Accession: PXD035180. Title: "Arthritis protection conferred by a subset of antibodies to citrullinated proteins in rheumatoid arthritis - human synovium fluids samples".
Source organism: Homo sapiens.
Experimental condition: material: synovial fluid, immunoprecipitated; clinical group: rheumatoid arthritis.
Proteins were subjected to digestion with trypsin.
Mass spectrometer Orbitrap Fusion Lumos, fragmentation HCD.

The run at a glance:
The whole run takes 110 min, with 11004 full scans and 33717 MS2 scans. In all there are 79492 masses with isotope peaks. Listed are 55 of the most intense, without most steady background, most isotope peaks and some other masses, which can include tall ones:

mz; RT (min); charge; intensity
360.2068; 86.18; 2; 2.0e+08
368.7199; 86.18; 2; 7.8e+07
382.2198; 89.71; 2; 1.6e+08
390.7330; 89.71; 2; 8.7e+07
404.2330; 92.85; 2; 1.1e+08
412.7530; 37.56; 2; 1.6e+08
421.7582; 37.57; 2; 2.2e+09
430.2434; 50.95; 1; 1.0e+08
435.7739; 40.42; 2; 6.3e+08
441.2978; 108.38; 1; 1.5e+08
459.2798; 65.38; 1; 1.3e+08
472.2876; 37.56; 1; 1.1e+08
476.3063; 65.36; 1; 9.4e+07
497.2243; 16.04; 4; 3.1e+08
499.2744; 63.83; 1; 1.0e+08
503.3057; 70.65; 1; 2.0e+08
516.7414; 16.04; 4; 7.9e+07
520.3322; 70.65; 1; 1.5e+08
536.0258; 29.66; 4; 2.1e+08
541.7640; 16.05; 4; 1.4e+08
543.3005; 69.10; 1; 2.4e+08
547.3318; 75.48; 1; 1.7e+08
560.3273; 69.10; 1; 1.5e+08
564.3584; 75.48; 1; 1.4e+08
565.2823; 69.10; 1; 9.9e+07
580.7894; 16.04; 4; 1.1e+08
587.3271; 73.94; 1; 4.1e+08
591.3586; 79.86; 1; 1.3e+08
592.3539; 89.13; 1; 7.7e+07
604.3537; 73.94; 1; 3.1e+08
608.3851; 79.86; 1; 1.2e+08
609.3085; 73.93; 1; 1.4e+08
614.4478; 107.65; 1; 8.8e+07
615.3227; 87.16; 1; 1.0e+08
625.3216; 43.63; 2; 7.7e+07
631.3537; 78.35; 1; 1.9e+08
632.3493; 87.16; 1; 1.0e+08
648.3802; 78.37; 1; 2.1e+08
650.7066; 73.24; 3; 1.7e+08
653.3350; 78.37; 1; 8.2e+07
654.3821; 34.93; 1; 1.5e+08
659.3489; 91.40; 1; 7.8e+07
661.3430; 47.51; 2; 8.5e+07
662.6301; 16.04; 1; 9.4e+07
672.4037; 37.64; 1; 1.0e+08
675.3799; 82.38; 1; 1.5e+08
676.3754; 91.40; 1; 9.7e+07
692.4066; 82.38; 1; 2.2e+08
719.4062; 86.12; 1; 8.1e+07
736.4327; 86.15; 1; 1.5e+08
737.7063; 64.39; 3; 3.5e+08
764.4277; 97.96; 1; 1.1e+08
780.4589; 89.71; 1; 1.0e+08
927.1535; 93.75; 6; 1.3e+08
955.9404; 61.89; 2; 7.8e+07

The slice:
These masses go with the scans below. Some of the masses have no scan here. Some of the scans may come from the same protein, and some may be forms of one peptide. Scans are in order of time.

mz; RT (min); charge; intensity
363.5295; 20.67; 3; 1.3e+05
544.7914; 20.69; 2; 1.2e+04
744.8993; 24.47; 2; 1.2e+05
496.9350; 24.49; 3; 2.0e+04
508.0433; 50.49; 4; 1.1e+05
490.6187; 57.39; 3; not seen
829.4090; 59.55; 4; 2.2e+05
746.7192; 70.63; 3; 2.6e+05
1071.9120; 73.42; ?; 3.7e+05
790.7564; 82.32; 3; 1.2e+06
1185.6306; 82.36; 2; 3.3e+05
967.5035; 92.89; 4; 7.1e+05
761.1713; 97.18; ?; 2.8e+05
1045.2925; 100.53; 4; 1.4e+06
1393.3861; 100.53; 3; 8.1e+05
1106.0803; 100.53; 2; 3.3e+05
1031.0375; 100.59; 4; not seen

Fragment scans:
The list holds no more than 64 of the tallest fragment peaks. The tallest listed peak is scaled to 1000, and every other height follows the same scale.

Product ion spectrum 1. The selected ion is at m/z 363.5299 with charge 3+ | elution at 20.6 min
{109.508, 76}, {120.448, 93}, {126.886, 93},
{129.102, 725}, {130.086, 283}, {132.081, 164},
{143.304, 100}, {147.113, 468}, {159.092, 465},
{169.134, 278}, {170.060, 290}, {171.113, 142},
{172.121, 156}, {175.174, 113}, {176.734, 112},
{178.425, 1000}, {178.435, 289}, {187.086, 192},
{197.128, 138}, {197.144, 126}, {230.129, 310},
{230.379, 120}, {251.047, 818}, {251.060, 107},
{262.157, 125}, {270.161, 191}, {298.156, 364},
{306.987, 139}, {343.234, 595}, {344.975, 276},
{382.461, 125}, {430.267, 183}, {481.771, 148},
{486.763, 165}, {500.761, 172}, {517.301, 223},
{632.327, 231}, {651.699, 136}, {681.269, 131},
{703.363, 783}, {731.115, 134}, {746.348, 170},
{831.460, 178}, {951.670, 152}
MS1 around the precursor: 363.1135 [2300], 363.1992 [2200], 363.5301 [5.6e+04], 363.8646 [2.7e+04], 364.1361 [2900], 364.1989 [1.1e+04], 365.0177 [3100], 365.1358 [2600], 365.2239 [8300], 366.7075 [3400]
Labelled peaks:
- 129.102: y1-H2O
- 130.086: y1-NH3
- 147.113: y1
- 159.092: Imm-W
- 172.121: y3 2+
- 230.129: a2
- 343.234: y3
- 430.267: y4
- 500.761: y9-NH3 2+
- 517.301: y5
- 632.327: y6
- 703.363: y7
- 746.348: b7
- 831.460: y8
First choice: AWKADSSPVK
Confidence: 0.99
Source protein: Immunoglobulin lambda constant 2 (IGLC2, P0DOY2) (or a close relative)

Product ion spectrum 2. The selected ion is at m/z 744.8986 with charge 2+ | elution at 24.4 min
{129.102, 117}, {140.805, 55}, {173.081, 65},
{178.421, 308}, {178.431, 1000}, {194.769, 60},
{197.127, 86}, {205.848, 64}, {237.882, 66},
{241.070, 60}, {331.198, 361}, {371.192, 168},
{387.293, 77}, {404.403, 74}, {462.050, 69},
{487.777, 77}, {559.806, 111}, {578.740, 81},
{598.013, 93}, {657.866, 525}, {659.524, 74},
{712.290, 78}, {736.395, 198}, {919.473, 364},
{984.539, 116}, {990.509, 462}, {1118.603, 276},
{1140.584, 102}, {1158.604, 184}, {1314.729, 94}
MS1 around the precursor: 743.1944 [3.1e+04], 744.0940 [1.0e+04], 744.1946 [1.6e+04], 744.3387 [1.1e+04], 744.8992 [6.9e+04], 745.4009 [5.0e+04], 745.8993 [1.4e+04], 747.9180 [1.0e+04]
Labelled peaks:
- 129.102: y1-H2O
- 197.127: PV internal
- 331.198: y3
- 371.192: b4
- 559.806: y11 2+
- 657.866: y13 2+
- 919.473: y9
- 990.509: y10
- 1118.603: y11
- 1140.584: b12-H2O
- 1158.604: b12
- 1314.729: y13
First choice: SSPVKAGVETTTPSK
Confidence: 0.90
Source protein: Immunoglobulin lambda constant 2 (IGLC2, P0DOY2) (or a close relative)

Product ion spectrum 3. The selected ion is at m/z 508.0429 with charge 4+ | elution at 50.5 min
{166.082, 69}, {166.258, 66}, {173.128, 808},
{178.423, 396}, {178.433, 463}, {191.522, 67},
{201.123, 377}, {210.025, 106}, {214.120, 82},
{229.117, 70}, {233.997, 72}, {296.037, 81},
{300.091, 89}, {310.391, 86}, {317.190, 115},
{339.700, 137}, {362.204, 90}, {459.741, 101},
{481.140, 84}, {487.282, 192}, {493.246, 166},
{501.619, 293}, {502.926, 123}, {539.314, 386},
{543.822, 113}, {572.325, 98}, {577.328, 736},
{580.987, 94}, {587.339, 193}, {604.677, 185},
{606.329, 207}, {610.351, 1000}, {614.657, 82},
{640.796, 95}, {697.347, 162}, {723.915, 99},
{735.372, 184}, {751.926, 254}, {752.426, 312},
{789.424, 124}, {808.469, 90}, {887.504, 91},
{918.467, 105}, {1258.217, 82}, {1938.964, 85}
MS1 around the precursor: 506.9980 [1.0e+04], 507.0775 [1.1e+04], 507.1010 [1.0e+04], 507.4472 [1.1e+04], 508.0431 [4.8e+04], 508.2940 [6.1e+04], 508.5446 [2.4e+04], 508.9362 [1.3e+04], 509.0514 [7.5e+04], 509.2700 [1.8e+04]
Labelled peaks: none made
First choice: none found

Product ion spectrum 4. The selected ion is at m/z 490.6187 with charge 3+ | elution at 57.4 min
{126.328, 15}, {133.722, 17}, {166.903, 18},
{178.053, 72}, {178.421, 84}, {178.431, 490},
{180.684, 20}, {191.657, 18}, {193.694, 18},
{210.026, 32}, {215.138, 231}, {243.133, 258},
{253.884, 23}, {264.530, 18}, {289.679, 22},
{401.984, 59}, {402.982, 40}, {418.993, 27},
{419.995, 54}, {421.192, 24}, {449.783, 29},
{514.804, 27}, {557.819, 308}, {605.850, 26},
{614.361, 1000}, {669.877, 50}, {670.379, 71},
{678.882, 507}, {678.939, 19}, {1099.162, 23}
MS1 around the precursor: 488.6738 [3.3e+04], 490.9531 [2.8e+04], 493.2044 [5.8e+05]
Labelled peaks:
- 215.138: a2
- 243.133: b2
- 449.783: y7 2+
- 557.819: y9 2+
- 605.850: y10-NH3 2+
- 614.361: y10 2+
- 669.877: y11-H2O 2+
- 670.379: y11-H2O 2+ isotope
- 678.882: y11 2+
First choice: IEISELNRVIQR
Confidence: 0.90
Source protein: Keratin, type II cytoskeletal 1 (KRT1, P04264) (or a close relative), a common contaminant

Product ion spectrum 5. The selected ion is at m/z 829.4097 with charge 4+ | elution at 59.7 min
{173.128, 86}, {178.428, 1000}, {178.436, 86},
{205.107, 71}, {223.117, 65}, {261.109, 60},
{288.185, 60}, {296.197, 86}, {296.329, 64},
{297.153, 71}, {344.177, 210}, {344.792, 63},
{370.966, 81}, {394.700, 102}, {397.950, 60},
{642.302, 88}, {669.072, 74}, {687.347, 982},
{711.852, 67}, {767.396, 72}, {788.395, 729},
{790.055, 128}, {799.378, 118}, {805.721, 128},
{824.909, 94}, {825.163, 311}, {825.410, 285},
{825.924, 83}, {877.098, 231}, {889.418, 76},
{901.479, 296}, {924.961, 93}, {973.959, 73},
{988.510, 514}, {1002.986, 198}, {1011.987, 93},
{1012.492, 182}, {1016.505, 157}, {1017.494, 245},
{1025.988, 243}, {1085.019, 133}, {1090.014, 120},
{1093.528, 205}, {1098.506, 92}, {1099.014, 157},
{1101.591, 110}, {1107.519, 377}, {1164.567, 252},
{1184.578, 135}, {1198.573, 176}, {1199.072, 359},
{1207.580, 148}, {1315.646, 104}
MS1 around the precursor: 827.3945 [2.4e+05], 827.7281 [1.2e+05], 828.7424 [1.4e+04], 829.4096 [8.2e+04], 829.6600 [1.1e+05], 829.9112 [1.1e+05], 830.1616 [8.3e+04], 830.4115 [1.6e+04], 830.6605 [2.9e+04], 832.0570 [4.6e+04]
Labelled peaks:
- 344.177: y5 2+
- 394.700: y6 2+
- 687.347: y5
- 788.395: y6
- 824.909: prec-H2O 4+
- 825.163: prec-H2O 4+ isotope
- 825.410: prec-H2O 4+ 2nd isotope
- 901.479: y7
- 924.961: b18 2+
- 973.959: b19-NH3 2+
- 988.510: y8
- 1025.988: b20 2+
- 1098.506: b21-H2O 2+
- 1099.014: b21-NH3 2+
- 1101.591: y9
- 1107.519: b21 2+
- 1198.573: b23-H2O 2+
- 1199.072: b23-NH3 2+
- 1207.580: b23 2+
First choice: AGVETTTPSKQSNNKYAAS(+27.99)SYLSLTPEQWK
Confidence: 0.15
Runners-up: AGVETTTPSKQSNNKYAASS(+27.99)YLSLTPEQWK (prob. 0.15)
Source protein: Immunoglobulin lambda constant 2 (IGLC2, P0DOY2) (or a close relative), if the peptide is right

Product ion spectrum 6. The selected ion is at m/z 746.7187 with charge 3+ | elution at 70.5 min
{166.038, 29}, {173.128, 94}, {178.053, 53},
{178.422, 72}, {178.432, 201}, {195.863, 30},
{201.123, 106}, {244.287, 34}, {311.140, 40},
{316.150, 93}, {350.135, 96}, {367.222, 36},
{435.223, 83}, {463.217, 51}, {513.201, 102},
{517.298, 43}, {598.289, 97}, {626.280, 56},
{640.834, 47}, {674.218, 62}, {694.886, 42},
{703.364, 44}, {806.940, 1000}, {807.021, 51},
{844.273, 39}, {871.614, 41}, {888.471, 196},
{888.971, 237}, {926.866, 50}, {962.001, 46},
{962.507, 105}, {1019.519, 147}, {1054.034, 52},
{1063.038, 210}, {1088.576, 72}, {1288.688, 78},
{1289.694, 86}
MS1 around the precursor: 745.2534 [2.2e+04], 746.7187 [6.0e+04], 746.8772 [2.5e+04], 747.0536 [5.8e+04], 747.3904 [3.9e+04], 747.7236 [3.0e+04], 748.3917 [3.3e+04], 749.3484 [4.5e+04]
Labelled peaks:
- 173.128: a2
- 201.123: b2
- 311.140: FY internal
- 316.150: b3
- 350.135: SDF internal
- 435.223: a4
- 463.217: b4
- 513.201: SDFY internal
- 517.298: y5
- 598.289: a5
- 626.280: b5
- 703.364: y7
- 806.940: y16 2+
- 888.471: y17 2+
- 888.971: y17 2+ isotope
- 962.001: y18 2+
- 1019.519: y19 2+
- 1054.034: y20-H2O 2+
- 1063.038: y20 2+
- 1088.576: y10
- 1288.688: y12
- 1289.694: y12 isotope
First choice: ISDFYPGAVTVAWKADSSPVK
Confidence: 0.90
Source protein: Immunoglobulin lambda constant 2 (IGLC2, P0DOY2) (or a close relative)

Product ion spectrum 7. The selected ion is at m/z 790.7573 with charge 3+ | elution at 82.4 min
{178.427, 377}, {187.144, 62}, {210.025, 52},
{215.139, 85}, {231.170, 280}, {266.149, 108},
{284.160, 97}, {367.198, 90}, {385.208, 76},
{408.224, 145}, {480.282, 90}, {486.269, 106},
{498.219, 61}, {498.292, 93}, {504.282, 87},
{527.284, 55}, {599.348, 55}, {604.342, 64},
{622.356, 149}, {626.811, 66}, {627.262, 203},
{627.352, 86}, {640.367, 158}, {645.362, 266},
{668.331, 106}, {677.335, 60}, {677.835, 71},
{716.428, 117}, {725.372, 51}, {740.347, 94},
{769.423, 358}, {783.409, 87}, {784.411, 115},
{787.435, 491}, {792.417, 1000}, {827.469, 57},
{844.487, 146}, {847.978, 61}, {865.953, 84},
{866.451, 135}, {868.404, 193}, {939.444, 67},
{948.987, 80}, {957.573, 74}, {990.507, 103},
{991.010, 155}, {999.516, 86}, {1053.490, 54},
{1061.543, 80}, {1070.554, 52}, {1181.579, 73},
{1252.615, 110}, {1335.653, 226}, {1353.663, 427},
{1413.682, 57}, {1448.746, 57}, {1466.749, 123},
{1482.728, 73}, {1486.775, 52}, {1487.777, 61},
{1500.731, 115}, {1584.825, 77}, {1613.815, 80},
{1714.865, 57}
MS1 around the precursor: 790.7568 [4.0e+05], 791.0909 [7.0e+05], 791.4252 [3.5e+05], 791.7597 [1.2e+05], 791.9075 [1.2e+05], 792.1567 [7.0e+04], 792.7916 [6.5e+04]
Labelled peaks:
- 187.144: TL-CO internal
- 215.139: TL internal
- 231.170: y2
- 266.149: PSV-H2O internal
- 284.160: PSV internal
- 385.208: PSVT internal
- 408.224: b5-H2O
- 498.219: PPSSE internal
- 498.292: PSVTL internal
- 527.284: b6
- 622.356: b7-H2O
- 627.262: PPSSEE internal
- 640.367: b7
- 645.362: PSVTLF internal
- 716.428: y7
- 769.423: b8-H2O
- 783.409: y15-H2O 2+
- 787.435: b8
- 792.417: y15 2+
- 827.469: y8-NH3
- 844.487: y8
- 865.953: y16 2+
- 866.451: y16 2+ isotope
- 957.573: y9
- 1061.543: b21-H2O 2+
- 1070.554: b21 2+
- 1413.682: b14
- 1486.775: y14
- 1487.777: y14 isotope
First choice: AAPSVTLFPPSSEELQANKATLV
Confidence: 0.90
Source protein: Immunoglobulin lambda constant 2 (IGLC2, P0DOY2) (or a close relative)

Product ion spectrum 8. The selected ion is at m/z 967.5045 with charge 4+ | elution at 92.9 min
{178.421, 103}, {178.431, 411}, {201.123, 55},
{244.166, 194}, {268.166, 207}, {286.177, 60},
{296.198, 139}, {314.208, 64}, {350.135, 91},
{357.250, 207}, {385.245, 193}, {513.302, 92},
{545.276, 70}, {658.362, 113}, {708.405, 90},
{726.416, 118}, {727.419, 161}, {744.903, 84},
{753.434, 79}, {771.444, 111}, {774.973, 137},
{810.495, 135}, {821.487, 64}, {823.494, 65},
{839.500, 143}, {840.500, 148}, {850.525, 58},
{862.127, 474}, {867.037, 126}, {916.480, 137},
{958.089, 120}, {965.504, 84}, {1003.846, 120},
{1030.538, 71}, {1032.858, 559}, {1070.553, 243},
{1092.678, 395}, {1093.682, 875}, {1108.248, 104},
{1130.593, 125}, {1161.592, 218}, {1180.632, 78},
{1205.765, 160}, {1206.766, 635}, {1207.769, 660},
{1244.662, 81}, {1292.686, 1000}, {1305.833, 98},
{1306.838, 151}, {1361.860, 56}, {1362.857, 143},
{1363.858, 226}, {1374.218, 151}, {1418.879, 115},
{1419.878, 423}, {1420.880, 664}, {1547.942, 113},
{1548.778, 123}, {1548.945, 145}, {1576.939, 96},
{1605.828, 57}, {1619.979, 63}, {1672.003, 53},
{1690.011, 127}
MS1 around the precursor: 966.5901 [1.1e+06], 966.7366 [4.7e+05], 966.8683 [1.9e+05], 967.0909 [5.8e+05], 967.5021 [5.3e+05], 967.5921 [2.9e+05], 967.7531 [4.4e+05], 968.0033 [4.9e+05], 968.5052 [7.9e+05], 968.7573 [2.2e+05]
Labelled peaks:
- 268.166: b3-H2O
- 286.177: b3
- 350.135: SDF internal
- 385.245: b4
- 545.276: b5
- 658.362: b6
- 744.903: y15 2+
- 753.434: b7-H2O
- 771.444: b7
- 862.127: y26 3+
- 916.480: y27 3+
- 965.504: y28 3+
- 1003.846: y29 3+
- 1030.538: y20 2+
- 1032.858: y30 3+
- 1070.553: y31 3+
- 1108.248: y32 3+
- 1130.593: y22 2+
- 1161.592: y33 3+
- 1292.686: y26 2+
- 1374.218: y27 2+
- 1548.778: y30 2+
First choice: ATLVC(+57.02)LISDFYPGAVTVAWKADSSPVKAGVETTTPSK
Confidence: 0.90
Source protein: Immunoglobulin lambda constant 2 (IGLC2, P0DOY2) (or a close relative)
Likely interfering peptide: VTIAQGGVLPNIQAVLLPK, 2+, precursor 966.09. Ions: b2 201.123, y2 244.166, b3 314.208, y3 357.250, b5 513.302, b8 726.416, b9 839.500, y10 1092.678, y11 1205.765, y13 1361.860, y14 1418.879

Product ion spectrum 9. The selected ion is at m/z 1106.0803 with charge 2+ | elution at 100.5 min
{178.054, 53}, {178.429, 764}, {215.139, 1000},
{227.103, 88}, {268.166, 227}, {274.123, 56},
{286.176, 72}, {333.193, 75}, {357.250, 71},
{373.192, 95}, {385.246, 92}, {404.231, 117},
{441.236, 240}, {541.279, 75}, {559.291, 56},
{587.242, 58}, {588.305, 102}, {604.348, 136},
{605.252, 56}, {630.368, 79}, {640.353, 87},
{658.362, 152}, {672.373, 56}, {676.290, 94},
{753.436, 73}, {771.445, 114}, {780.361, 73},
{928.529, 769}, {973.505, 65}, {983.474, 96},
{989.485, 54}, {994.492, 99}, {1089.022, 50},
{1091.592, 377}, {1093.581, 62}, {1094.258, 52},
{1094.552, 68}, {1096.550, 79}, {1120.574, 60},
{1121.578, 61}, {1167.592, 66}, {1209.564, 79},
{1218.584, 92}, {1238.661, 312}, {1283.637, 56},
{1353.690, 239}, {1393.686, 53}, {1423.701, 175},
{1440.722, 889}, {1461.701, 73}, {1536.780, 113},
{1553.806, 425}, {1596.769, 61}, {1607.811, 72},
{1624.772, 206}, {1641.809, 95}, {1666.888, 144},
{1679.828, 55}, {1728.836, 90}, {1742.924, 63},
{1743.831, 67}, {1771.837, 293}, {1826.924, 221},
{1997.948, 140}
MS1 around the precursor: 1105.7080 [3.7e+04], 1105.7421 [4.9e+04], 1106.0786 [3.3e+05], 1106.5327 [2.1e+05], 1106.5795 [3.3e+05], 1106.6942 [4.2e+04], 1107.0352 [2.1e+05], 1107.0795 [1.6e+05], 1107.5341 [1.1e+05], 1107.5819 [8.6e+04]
Against scan 8, this peptide measures about 1655.84 Da lighter. The peaks in common include scan 8's b3, b4, b6 and b7.
Labelled peaks:
- 215.139: TL internal
- 268.166: b3-H2O
- 274.123: C(+57.02)L internal
- 286.176: b3
- 333.193: y2
- 357.250: a4
- 373.192: LVC(+57.02) internal
- 385.246: b4
- 404.231: y3
- 604.348: y5
- 630.368: a6
- 640.353: b6-H2O
- 658.362: b6
- 753.436: b7-H2O
- 771.445: b7
- 928.529: y9
- 973.505: b9
- 1091.592: y10
- 1120.574: b10
- 1121.578: b10 isotope
- 1238.661: y11
- 1283.637: b11
- 1353.690: y12
- 1423.701: y13-NH3
- 1440.722: y13
- 1536.780: y14-NH3
- 1553.806: y14
- 1607.811: b15
- 1666.888: y15
- 1826.924: y16
First choice: ATLVC(+57.02)LISDFYPGAVTVAWK
Confidence: 0.99
Source protein: Immunoglobulin lambda constant 2 (IGLC2, P0DOY2) (or a close relative)

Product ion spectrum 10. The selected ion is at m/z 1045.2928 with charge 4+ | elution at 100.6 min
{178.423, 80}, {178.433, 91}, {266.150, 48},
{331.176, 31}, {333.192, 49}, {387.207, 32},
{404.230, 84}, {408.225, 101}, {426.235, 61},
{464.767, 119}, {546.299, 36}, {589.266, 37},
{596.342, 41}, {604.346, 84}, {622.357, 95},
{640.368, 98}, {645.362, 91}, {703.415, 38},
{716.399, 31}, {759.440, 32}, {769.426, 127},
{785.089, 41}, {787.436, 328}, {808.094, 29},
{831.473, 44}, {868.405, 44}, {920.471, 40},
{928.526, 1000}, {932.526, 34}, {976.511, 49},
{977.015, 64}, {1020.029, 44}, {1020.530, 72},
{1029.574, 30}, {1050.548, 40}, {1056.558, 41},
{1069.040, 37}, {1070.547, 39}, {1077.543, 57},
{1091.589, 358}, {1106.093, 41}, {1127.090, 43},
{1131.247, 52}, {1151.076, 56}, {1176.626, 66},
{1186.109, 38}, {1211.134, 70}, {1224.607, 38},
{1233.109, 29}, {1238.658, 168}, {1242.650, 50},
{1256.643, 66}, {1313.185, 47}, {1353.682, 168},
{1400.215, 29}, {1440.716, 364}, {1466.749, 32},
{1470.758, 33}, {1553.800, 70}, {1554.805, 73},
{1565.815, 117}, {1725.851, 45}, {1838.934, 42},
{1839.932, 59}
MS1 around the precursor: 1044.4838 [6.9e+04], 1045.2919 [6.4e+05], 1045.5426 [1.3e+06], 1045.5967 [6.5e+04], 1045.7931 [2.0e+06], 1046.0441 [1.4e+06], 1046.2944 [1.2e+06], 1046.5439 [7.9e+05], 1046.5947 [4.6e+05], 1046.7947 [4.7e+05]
Relative to scan 7, the neutral mass is about 1807.89 Da heavier. Recurring here: scan 7's b7, b8 and b21 2+.
Labelled peaks:
- 333.192: y2
- 387.207: y3-NH3
- 404.230: y3
- 408.225: b5-H2O
- 426.235: b5
- 464.767: y9 2+
- 546.299: y10 2+
- 604.346: y5
- 622.357: b7-H2O
- 640.368: b7
- 645.362: PSVTLF internal
- 703.415: y6
- 759.440: a8
- 769.426: b8-H2O
- 787.436: b8
- 831.473: y8
- 928.526: y9
- 1020.029: b20 2+
- 1020.530: b20 2+ isotope
- 1070.547: b21 2+
- 1091.589: y10
- 1127.090: b22 2+
- 1131.247: y31 3+
- 1176.626: b23 2+
- 1238.658: y11
- 1256.643: b24 2+
- 1313.185: b25 2+
- 1353.682: y12
- 1440.716: y13
- 1470.758: b28 2+
- 1553.800: y14
- 1554.805: y14 isotope
First choice: AAPSVTLFPPSSEELQANKATLVC(+57.02)LISDFYPGAVTVAWK
Confidence: 0.99
Source protein: Immunoglobulin lambda constant 2 (IGLC2, P0DOY2) (or a close relative)

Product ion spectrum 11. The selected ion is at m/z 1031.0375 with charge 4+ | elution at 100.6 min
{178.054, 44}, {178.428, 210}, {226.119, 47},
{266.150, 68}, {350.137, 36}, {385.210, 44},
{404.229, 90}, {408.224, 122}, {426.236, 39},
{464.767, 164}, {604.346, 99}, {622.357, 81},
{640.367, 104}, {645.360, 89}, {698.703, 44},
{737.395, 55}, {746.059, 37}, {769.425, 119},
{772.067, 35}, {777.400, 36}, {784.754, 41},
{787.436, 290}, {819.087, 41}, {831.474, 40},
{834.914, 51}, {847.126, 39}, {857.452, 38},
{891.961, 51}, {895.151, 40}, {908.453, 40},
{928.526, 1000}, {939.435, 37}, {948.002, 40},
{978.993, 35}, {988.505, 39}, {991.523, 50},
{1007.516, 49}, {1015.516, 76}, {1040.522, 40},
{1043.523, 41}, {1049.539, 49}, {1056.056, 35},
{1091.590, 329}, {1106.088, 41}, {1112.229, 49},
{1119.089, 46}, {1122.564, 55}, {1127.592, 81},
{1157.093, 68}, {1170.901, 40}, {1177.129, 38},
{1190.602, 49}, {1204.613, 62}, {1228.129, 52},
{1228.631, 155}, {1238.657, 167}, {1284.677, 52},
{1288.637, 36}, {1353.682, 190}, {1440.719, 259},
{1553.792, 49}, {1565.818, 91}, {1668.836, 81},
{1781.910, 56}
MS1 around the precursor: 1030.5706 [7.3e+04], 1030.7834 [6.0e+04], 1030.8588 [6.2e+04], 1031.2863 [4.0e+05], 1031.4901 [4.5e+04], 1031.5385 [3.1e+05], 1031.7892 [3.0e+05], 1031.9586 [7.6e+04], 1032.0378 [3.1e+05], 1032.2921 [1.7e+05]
Against scan 10, this peptide measures about 57.02 Da lighter. The peaks in common include that scan's y8, y9, y9 2+, y10, y11, y12, y13 and y14. Shifted by that mass, divided by the ion's charge: scan 10's b24 2+ to 1228.129, b25 2+ to 1284.677, y31 3+ to 1112.229.
Labelled peaks:
- 226.119: PGA internal
- 350.137: SDF internal
- 385.210: PSVT internal
- 404.229: y3
- 408.224: b5-H2O
- 426.236: b5
- 464.767: y9 2+
- 604.346: y5
- 622.357: b7-H2O
- 640.367: b7
- 645.360: PSVTLF internal
- 769.425: b8-H2O
- 777.400: y14 2+
- 787.436: b8
- 831.474: y8
- 928.526: y9
- 991.523: y18 2+
- 1091.590: y10
- 1112.229: y31 3+
- 1228.129: b24 2+
- 1238.657: y11
- 1284.677: b25 2+
- 1353.682: y12
- 1440.719: y13
- 1553.792: y14
First choice: AAPSVTLFPPSSEELQANKATLVCLISDFYPGAVTVAWK
Confidence: 0.90
Source protein: Immunoglobulin lambda constant 2 (IGLC2, P0DOY2) (or a close relative)

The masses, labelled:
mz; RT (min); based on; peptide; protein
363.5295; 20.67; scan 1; AWKADSSPVK; IGLC2 (or a close relative)
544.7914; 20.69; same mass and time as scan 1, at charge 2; AWKADSSPVK; IGLC2 (or a close relative)
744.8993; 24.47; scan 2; SSPVKAGVETTTPSK; IGLC2 (or a close relative)
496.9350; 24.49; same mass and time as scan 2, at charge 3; SSPVKAGVETTTPSK; IGLC2 (or a close relative)
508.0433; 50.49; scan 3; unlabelled; -
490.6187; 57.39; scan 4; IEISELNRVIQR; KRT1 (or a close relative), a contaminant
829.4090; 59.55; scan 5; AGVETTTPSKQSNNKYAAS(+27.99)SYLSLTPEQWK (only a guess); IGLC2 (or a close relative), if the peptide is right
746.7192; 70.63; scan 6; ISDFYPGAVTVAWKADSSPVK; IGLC2 (or a close relative)
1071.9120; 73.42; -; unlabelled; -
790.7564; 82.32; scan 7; AAPSVTLFPPSSEELQANKATLV; IGLC2 (or a close relative)
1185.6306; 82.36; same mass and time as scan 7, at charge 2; AAPSVTLFPPSSEELQANKATLV; IGLC2 (or a close relative)
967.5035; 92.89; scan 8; ATLVC(+57.02)LISDFYPGAVTVAWKADSSPVKAGVETTTPSK; IGLC2 (or a close relative)
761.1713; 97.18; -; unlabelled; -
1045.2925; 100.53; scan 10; AAPSVTLFPPSSEELQANKATLVC(+57.02)LISDFYPGAVTVAWK; IGLC2 (or a close relative)
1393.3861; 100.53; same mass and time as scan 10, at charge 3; AAPSVTLFPPSSEELQANKATLVC(+57.02)LISDFYPGAVTVAWK; IGLC2 (or a close relative)
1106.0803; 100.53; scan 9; ATLVC(+57.02)LISDFYPGAVTVAWK; IGLC2 (or a close relative)
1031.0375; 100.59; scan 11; AAPSVTLFPPSSEELQANKATLVCLISDFYPGAVTVAWK; IGLC2 (or a close relative)

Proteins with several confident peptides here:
- Scans 1, 2, 6, 7, 8, 9, 10 and 11: 7 peptides of Immunoglobulin lambda constant 2 (IGLC2, P0DOY2). These scans cover residues 5-60 of its 106 residues. Each could also come from a close relative. Scan 5 may belong here too.